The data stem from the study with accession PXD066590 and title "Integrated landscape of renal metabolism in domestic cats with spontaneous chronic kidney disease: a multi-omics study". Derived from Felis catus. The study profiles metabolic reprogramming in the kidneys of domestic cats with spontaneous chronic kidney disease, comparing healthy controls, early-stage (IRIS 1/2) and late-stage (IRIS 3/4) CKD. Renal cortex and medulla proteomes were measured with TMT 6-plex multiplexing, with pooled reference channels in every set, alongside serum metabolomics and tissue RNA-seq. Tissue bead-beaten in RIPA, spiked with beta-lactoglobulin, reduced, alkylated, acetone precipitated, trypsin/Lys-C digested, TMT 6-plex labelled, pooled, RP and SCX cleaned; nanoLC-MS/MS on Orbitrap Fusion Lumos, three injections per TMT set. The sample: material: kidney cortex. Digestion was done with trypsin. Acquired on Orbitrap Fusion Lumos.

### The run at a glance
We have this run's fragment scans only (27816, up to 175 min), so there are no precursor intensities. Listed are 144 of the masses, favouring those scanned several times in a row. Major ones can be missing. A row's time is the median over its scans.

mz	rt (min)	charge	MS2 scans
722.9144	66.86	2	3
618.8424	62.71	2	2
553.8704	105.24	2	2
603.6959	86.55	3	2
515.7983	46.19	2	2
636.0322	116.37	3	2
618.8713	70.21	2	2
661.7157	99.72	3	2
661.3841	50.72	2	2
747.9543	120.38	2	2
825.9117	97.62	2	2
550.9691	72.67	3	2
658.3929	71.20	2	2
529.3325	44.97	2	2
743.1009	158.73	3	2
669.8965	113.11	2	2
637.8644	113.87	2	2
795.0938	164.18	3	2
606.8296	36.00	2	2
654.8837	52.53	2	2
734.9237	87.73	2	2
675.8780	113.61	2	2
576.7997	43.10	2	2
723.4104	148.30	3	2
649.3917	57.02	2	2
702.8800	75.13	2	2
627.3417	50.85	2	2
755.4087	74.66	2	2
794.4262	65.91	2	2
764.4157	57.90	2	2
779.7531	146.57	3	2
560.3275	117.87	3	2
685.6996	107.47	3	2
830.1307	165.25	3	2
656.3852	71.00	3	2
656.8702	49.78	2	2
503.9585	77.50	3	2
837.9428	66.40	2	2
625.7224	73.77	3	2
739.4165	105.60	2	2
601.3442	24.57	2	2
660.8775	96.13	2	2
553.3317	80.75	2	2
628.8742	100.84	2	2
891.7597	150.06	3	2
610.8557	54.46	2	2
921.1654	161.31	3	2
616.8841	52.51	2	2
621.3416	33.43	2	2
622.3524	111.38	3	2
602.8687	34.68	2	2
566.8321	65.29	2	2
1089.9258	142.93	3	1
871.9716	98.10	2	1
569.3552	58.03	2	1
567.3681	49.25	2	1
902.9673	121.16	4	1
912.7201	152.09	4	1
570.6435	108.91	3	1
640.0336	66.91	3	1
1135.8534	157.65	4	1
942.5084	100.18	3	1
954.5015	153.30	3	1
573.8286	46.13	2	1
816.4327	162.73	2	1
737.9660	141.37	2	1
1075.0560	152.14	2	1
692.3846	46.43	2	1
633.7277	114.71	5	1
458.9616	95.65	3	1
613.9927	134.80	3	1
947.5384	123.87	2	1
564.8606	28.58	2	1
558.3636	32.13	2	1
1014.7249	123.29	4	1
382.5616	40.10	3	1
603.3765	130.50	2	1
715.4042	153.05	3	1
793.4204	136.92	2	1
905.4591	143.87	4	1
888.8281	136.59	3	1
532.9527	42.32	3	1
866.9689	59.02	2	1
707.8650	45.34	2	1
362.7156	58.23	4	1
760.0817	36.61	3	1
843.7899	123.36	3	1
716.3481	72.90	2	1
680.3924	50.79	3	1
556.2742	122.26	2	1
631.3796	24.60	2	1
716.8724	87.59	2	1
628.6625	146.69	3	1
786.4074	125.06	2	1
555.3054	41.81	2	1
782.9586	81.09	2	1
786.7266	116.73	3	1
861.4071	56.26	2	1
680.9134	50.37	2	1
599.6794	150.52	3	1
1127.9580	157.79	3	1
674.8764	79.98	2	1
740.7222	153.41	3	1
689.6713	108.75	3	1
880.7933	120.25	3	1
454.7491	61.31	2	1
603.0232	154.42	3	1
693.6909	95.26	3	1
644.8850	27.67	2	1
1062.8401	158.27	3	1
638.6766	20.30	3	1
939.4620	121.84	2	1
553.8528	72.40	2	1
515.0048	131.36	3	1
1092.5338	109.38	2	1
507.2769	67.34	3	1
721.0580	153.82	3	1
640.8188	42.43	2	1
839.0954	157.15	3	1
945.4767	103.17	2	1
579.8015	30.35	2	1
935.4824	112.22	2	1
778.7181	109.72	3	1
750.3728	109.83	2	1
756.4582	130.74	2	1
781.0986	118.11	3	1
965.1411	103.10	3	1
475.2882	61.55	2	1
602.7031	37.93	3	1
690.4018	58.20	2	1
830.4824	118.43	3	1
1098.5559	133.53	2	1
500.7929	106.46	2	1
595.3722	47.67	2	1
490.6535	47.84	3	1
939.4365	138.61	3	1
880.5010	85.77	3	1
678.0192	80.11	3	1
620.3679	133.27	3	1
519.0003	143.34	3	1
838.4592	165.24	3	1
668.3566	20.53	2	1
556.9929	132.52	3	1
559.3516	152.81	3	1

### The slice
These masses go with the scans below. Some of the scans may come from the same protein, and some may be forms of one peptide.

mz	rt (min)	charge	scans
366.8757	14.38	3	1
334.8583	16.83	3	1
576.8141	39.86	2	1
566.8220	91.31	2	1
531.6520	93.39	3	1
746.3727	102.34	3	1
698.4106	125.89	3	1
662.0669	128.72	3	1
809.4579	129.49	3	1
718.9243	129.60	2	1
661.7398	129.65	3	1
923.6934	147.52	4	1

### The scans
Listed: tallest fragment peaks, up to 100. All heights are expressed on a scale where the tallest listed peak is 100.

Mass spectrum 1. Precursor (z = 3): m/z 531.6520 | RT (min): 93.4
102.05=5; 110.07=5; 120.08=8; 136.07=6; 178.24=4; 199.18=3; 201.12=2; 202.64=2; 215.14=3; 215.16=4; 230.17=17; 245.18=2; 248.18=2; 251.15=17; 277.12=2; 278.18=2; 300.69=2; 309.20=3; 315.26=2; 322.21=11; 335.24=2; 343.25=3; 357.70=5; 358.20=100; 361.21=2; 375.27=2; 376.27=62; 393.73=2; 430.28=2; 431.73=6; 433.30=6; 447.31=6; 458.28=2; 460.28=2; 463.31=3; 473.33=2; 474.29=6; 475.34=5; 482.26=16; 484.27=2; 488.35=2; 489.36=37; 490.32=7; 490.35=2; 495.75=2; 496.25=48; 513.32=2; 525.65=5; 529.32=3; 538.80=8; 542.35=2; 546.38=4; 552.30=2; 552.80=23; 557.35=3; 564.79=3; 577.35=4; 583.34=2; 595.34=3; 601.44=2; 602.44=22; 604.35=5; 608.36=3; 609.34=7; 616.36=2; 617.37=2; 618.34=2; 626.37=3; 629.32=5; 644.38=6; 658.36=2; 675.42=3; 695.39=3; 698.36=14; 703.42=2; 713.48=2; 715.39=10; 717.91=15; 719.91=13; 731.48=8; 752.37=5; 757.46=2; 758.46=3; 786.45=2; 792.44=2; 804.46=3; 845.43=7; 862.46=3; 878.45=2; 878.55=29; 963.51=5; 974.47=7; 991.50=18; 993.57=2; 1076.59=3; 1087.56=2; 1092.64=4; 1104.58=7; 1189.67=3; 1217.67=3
Peptide call: (+229.16)-RDVDFELIK(+229.16)
P(correct): 99%
What each peak is: E immonium 102.05 | F immonium 120.08 | whole tag 230.17 | y2^2+ 245.18 | b2^2+ 251.15 | int(FE) 277.12 | b3^2+ 300.69 | b4^2+ 358.20 | y1 376.27 | b5^2+ 431.73 | b2-17 484.27 | y2 489.36 | b6^2+ 496.25 | precursor-18^3+ 525.65 | b7^2+ 552.80 | b3-17 583.34 | y8-18^2+ 595.34 | y3 602.44 | b8^2+ 609.34 | b4-17 698.36 | y4-18 713.48 | b4 715.39 | y4 731.48 | b5-17 845.43 | b5 862.46 | y5 878.55 | a6 963.51 | b6-17 974.47 | b6 991.50 | y6 993.57 | a7 1076.59 | b7-17 1087.56 | y7 1092.64 | b7 1104.58 | a8 1189.67 | b8 1217.67

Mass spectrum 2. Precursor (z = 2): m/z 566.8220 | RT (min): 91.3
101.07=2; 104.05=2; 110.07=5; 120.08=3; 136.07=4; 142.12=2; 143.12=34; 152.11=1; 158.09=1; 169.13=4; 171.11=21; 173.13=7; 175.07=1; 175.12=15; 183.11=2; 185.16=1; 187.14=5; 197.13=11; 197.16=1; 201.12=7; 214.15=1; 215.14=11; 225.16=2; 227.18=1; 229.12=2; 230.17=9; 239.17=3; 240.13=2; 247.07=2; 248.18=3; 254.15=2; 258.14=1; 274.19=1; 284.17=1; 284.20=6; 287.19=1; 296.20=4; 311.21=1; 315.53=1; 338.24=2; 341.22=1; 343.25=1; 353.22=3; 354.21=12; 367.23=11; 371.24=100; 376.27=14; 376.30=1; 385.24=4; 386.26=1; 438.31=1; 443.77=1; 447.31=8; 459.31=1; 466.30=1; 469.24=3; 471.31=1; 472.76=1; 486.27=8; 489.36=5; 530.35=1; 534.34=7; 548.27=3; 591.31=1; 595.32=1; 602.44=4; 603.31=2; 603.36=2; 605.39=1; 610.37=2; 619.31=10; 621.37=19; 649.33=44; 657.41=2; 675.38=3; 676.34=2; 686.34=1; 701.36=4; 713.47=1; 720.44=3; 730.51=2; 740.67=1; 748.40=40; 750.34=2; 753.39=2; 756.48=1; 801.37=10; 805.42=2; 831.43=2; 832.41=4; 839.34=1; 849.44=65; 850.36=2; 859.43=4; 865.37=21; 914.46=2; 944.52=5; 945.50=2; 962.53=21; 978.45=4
Peptide call: GILTVYDPVR
P(correct): 99%
What each peak is: Y immonium 136.07 | a2 143.12 | y1-17 158.09 | int(PV-28) 169.13 | b2 171.11 | int(TV-28) 173.13 | y1 175.12 | int(TV-18) 183.11 | int(LT-28) 187.14 | int(PV) 197.13 | int(TV) 201.12 | int(LT) 215.14 | int(IL) 227.18 | y2 274.19 | b3 284.20 | y3-17 354.21 | b4-18 367.23 | y3 371.24 | b4 385.24 | b5-18 466.30 | y4-17 469.24 | y8-18^2+ 472.76 | y4 486.27 | y5 649.33 | y6 748.40 | y7-18 831.43 | y7 849.44 | y8-18 944.52 | y8-17 945.50 | y8 962.53

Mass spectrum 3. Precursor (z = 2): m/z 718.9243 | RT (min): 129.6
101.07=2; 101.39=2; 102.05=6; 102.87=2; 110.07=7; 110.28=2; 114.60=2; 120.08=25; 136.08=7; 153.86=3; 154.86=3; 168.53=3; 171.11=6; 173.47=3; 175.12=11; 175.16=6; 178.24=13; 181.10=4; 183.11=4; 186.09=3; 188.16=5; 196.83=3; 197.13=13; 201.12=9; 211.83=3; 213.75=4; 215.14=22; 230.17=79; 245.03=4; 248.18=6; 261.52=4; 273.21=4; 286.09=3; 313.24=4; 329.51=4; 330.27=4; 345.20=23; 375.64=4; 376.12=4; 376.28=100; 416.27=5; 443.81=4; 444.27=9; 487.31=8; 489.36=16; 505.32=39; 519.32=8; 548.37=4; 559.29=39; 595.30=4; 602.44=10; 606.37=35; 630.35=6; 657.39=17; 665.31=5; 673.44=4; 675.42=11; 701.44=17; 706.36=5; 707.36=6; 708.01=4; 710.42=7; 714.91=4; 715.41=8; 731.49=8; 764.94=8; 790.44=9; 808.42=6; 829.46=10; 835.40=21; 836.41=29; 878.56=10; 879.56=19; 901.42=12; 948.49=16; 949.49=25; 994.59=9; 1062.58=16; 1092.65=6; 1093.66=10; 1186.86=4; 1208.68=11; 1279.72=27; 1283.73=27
Relative to scan 1, this peptide measures about 156.10 Da lighter. The peaks in common include scan 1's y1, y2, y3, y4, y5 and y7. Moved by the same mass: scan 1's b4 to 559.29 (b3 here), b5 to 706.36 (b4 here), b6 to 835.40 (b5 here), b7 to 948.49 (b6 here).
Peptide call: (+229.16)-DVDFELIK(+229.16)
P(correct): 99%
What each peak is: E immonium 102.05 | F immonium 120.08 | whole tag 230.17 | b1 345.20 | y1 376.28 | a2 416.27 | b2 444.27 | y2 489.36 | b3 559.29 | y3 602.44 | b4 706.36 | y4 731.49 | b5 835.40 | y5 878.56 | b6 948.49 | y7 1092.65

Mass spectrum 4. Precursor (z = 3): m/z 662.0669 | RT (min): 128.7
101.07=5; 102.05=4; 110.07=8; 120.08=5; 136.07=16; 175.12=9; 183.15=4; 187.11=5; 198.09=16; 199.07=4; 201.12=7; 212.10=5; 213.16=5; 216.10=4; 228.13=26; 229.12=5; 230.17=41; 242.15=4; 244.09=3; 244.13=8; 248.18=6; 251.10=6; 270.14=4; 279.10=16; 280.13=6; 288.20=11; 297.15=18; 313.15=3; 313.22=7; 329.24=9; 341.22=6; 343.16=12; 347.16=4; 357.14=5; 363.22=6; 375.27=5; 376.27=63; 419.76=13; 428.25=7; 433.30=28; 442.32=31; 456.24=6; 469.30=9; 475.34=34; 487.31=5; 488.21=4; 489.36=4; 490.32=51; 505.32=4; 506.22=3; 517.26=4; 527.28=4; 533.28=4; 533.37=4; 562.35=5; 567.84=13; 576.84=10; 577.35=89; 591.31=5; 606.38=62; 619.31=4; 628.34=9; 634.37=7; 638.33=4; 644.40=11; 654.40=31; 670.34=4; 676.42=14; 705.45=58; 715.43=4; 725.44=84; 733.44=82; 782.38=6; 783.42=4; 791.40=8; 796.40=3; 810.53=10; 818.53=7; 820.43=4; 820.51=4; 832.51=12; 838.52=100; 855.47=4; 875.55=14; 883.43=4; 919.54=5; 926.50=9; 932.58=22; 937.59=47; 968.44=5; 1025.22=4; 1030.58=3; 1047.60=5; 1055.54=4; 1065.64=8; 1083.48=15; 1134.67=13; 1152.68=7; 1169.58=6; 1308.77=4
Peptide call: (+229.16)-VLPN(+0.98)AIVQSVGVSGGK(+229.16)
P(correct): 95%
What each peak is: Q immonium 101.07 | int(SV) 187.11 | int(QS-18) 198.09 | int(IV) 213.16 | int(QS) 216.10 | int(VQ) 228.13 | whole tag 230.17 | int(SVG) 244.13 | b1 329.24 | int(IVQ) 341.22 | y1 376.27 | int(IVQS) 428.25 | y2 433.30 | b2 442.32 | y3 490.32 | y4 577.35 | b4 654.40 | y5 676.42 | y6-18 715.43 | b5 725.44 | y6 733.44 | a6 810.53 | b6-18 820.51 | y7 832.51 | b6 838.52 | y8 919.54 | b7 937.59 | y9 1047.60 | b8 1065.64 | b9-18 1134.67 | b9 1152.68 | b11 1308.77

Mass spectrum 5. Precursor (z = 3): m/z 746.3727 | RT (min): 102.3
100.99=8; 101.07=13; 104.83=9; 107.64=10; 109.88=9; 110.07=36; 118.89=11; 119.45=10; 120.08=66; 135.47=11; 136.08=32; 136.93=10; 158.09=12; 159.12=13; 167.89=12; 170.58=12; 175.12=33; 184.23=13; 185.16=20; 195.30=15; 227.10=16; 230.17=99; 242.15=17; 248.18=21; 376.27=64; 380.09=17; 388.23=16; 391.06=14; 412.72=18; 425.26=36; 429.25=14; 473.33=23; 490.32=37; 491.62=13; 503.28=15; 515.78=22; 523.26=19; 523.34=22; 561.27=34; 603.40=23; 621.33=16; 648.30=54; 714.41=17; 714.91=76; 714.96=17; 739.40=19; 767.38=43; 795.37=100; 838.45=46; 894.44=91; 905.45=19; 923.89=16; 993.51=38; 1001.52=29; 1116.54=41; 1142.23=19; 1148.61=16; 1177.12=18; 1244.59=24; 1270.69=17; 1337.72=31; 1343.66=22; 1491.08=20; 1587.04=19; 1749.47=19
Peptide call: (+229.16)-SEDSFVVQDYAQVDHIR
P(correct): 99%
What each peak is: Q immonium 101.07 | H immonium 110.07 | F immonium 120.08 | Y immonium 136.08 | y1-17 158.09 | y1 175.12 | whole tag 230.17 | y3 425.26 | y4-17 523.26 | b3 561.27 | b4 648.30 | a5 767.38 | b5 795.37 | y7 838.45 | b6 894.44 | b7 993.51 | y8 1001.52 | y9 1116.54 | y10 1244.59 | y11 1343.66

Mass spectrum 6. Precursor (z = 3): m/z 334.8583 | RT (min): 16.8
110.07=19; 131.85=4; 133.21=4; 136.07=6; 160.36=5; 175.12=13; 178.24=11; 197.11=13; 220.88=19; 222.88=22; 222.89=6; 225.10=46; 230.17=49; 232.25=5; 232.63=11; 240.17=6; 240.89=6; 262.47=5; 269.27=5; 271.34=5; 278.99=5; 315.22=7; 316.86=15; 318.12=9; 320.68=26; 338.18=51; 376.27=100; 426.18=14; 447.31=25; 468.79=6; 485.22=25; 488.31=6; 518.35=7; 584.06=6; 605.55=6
Peptide call: SHIM(+15.99)AAK(+229.16)
P(correct): 99%
What each peak is: H immonium 110.07 | b2 225.10 | whole tag 230.17 | b3 338.18 | y1 376.27 | y2 447.31 | b4 485.22 | y3 518.35

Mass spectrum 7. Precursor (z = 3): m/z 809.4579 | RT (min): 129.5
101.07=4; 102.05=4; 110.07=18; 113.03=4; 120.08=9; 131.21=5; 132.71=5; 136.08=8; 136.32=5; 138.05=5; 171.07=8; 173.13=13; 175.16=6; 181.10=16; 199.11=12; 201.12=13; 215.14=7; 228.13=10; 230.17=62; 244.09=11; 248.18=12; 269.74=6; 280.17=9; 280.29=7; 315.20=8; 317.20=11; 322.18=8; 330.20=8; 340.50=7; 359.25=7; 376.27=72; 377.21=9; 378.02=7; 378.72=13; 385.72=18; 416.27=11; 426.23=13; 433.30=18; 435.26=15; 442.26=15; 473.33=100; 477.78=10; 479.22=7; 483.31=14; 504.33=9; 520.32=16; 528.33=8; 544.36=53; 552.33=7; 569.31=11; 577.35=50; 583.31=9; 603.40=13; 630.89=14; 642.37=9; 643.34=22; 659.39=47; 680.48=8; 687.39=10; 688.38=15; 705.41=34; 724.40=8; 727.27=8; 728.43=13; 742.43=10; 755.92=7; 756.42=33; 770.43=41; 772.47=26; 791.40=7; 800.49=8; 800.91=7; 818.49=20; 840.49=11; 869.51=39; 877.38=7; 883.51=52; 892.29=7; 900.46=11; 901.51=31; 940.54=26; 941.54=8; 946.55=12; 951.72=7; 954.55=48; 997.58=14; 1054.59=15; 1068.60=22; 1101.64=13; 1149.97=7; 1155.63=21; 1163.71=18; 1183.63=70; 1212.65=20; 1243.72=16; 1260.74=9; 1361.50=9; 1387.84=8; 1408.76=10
Peptide call: (+229.16)-GLQNQIANSGLTVELDAPK(+229.16)
P(correct): 99%
What each peak is: Q immonium 101.07 | E immonium 102.05 | whole tag 230.17 | y1-17 359.25 | y1 376.27 | y2 473.33 | b3 528.33 | y3 544.36 | b4 642.37 | y4 659.39 | a5 742.43 | b5 770.43 | y5 772.47 | b6 883.51 | y6 901.51 | b7 954.55 | b8 1068.60 | y8 1101.64 | b9 1155.63 | b10 1212.65 | b12-18 1408.76

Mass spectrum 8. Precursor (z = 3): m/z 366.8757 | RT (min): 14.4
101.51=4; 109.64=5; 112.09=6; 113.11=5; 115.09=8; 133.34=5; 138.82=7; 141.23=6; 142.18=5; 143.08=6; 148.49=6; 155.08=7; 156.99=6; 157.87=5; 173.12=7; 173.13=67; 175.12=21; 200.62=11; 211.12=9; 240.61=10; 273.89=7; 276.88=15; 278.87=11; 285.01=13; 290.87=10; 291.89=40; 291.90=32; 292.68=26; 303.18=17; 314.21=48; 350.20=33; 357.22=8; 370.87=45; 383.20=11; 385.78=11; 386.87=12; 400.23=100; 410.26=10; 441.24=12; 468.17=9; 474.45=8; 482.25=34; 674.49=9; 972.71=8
Peptide call: SIRARDPGAR
P(correct): 99%
What each peak is: R-17 immonium 112.09 | int(PG) 155.08 | a2 173.13 | y1 175.12 | y4^2+ 200.62 | b5^2+ 292.68 | y3 303.18 | b6^2+ 350.20 | b3 357.22 | y4-17 383.20 | y4 400.23 | y8-17^2+ 441.24

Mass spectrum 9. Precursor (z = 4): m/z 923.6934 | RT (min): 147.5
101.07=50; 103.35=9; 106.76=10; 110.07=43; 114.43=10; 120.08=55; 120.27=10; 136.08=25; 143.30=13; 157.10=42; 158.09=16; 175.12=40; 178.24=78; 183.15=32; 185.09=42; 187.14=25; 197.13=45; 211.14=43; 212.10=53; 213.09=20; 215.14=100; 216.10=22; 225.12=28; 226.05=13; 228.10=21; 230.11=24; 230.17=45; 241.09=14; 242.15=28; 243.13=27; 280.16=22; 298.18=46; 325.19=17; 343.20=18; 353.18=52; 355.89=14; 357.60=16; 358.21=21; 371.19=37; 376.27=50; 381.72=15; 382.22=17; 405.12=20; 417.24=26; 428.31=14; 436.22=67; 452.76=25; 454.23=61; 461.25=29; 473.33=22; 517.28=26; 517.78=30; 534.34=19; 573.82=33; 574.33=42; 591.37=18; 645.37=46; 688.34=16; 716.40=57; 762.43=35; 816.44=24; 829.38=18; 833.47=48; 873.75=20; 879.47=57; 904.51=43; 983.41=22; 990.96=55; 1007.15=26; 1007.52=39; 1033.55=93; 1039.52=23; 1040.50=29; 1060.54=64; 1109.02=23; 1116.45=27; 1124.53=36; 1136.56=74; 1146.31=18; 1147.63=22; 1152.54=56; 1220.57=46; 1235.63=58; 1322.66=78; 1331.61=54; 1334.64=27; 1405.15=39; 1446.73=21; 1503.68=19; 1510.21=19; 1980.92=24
Peptide call: (+229.16)-VVYGGGAAEISC(+57.02)ALAVSQEADQC(+57.02)PTLEQYAM(+15.99)R isolated at M+2
P(correct): 90%
What each peak is: Q immonium 101.07 | Y immonium 136.08 | y1-17 158.09 | y1 175.12 | whole tag 230.17 | b2 428.31 | b3 591.37 | b6 762.43 | b7 833.47 | b8 904.51 | b9 1033.55 | y9-64 1060.54 | y9 1124.53 | y10-64 1220.57 | b13-18 1446.73

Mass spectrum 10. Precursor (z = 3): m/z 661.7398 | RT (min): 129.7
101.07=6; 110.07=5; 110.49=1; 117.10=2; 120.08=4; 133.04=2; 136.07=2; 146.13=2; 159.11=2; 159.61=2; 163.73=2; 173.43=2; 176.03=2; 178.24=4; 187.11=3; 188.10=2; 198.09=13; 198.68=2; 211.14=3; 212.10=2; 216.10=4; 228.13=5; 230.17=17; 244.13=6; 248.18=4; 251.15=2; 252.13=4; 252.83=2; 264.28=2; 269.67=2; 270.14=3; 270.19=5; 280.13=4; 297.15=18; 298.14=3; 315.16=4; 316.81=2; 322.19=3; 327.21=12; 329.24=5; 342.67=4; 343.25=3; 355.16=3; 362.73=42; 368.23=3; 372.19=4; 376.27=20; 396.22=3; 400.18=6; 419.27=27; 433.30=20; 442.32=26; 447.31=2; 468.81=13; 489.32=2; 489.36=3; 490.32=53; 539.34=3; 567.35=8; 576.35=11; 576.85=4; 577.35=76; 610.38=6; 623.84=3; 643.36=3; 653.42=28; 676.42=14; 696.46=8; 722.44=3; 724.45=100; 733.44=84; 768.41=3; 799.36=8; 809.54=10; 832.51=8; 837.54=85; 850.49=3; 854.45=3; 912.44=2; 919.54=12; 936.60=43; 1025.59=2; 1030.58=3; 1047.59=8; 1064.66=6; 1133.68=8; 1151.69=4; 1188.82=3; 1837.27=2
Against scan 4, the neutral mass is about 0.98 Da lighter. Recurring here: that scan's y2, y3, y4, y5, y6, y7, y8 and y9. Shifted by that mass: that scan's b4 to 653.42, b5 to 724.45, b6 to 837.54, b7 to 936.60, b8 to 1064.66.
Peptide call: (+229.16)-VLPNAIVQSVGVSGGK(+229.16)
P(correct): 99%
What each peak is: Q immonium 101.07 | int(SV-28) 159.11 | int(SV) 187.11 | int(QS-28) 188.10 | int(QS-18) 198.09 | int(LP) 211.14 | int(PN) 212.10 | int(QS) 216.10 | int(VQ) 228.13 | whole tag 230.17 | int(SVG) 244.13 | int(VQS-18) 297.15 | int(VQS) 315.16 | b1 329.24 | int(QSVG) 372.19 | y1 376.27 | int(LPNA) 396.22 | y2 433.30 | b2 442.32 | y3 490.32 | y4 577.35 | b4 653.42 | y5 676.42 | a5 696.46 | b5 724.45 | y6 733.44 | a6 809.54 | y7 832.51 | b6 837.54 | y8 919.54 | b7 936.60 | y9-17 1030.58 | y9 1047.59 | b8 1064.66 | b9-18 1133.68 | b9 1151.69

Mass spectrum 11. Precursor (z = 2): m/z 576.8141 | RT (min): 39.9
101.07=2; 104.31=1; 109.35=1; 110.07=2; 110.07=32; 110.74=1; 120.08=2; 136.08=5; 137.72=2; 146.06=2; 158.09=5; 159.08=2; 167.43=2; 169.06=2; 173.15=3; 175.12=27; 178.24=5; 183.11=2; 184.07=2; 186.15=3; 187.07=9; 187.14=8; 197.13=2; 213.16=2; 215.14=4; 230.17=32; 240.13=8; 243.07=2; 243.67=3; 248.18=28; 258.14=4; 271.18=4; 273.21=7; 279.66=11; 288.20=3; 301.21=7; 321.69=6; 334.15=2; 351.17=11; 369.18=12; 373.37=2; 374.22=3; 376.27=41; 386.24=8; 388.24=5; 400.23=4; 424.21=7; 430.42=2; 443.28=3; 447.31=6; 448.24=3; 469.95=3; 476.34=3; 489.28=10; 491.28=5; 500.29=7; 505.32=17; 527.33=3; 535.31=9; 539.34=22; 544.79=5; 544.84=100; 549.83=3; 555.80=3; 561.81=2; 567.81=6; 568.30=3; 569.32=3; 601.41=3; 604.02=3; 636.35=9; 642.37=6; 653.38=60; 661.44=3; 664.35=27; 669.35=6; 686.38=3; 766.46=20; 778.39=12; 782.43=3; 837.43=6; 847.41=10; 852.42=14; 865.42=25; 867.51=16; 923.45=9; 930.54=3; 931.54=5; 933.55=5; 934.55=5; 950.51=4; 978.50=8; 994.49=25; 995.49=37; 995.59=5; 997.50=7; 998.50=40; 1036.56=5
Peptide call: (+229.16)-ASFENSLR
P(correct): 99%
What each peak is: F immonium 120.08 | y1-17 158.09 | y1 175.12 | whole tag 230.17 | y2-17 271.18 | a1 273.21 | y2 288.20 | b1 301.21 | b2 388.24 | y4 489.28 | b3 535.31 | precursor-18^2+ 567.81 | precursor-17^2+ 568.30 | a4 636.35 | b4 664.35 | b5 778.39 | a6 837.43 | b6-18 847.41 | y7 852.42 | b6 865.42 | a7 950.51 | b7 978.50

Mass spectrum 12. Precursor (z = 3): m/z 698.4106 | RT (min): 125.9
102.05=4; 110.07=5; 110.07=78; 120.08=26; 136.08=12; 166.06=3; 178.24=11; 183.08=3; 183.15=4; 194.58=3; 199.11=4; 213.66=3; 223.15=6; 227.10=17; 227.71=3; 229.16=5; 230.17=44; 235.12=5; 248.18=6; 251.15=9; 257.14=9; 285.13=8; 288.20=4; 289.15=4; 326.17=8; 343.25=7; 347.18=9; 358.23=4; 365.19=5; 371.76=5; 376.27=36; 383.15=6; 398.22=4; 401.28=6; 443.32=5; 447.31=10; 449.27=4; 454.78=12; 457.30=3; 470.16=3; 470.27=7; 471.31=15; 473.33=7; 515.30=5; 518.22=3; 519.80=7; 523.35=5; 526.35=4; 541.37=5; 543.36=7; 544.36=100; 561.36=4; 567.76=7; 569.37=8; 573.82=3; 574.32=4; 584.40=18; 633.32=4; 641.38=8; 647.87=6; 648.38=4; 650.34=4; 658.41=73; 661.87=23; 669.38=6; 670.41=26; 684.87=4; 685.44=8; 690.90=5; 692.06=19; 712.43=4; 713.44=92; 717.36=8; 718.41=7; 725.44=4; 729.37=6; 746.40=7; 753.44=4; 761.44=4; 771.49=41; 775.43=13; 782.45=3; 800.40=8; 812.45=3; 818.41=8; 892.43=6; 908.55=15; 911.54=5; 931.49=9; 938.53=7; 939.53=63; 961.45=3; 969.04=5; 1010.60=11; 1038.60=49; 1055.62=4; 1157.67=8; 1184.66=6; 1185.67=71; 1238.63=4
Peptide call: (+229.16)-AGLLEPEVFHLNPAK(+229.16)
P(correct): 99%
What each peak is: E immonium 102.05 | H immonium 110.07 | F immonium 120.08 | int(EP-28) 199.11 | int(HL-28) 223.15 | int(EP) 227.10 | whole tag 230.17 | int(HL) 251.15 | int(FH-28) 257.14 | int(FH) 285.13 | int(PEV) 326.17 | b2 358.23 | int(HLN) 365.19 | y1 376.27 | int(FHL) 398.22 | a3 443.32 | y2 447.31 | y6^2+ 454.78 | b3 471.31 | y7-17^2+ 519.80 | y3-18 526.35 | y3 544.36 | b4 584.40 | y4-17 641.38 | y4 658.41 | b10^2+ 661.87 | a5 685.44 | y10^2+ 690.90 | b5 713.44 | b11^2+ 718.41 | y11-18^2+ 746.40 | y5 771.49 | b12^2+ 775.43 | y6 908.55 | a7 911.54 | b7 939.53 | a8 1010.60 | b8 1038.60 | y7 1055.62 | a9 1157.67 | b9 1185.67

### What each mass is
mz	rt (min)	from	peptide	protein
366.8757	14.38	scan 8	SIRARDPGAR	AIFM1
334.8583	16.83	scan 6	SHIM(+15.99)AAK(+229.16)	CCT5
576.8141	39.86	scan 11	(+229.16)-ASFENSLR	KRT18
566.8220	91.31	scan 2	GILTVYDPVR	LAMP2
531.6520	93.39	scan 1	(+229.16)-RDVDFELIK(+229.16)	CCT5
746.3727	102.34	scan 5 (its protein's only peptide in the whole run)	(+229.16)-SEDSFVVQDYAQVDHIR	ARHGEF16 (rests on one peptide)
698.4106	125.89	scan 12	(+229.16)-AGLLEPEVFHLNPAK(+229.16)	CPT2
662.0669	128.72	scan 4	(+229.16)-VLPN(+0.98)AIVQSVGVSGGK(+229.16)	AIFM1
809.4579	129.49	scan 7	(+229.16)-GLQNQIANSGLTVELDAPK(+229.16)	KRT18
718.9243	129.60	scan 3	(+229.16)-DVDFELIK(+229.16)	CCT5
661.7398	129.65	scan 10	(+229.16)-VLPNAIVQSVGVSGGK(+229.16)	AIFM1
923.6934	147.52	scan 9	(+229.16)-VVYGGGAAEISC(+57.02)ALAVSQEADQC(+57.02)PTLEQYAM(+15.99)R isolated at M+2	CCT5

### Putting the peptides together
- Scans 1, 3, 6 and 9: 4 peptides of T-complex protein 1 subunit epsilon (CCT5, A0ABI7YZ56). These scans cover residues 36-42, 202-210 and 418-449 of its 541 residues.
- Scans 4, 8 and 10: 2 peptides of Apoptosis inducing factor mitochondria associated 1 (AIFM1, A0ABI7W2A8). These scans cover residues 166-175 and 380-395 of its 630 residues.
- Scans 7 and 11: 2 peptides of IF rod domain-containing protein (KRT18, A0ABI8AM73). These scans cover residues 223-241 and 318-325 of its 430 residues.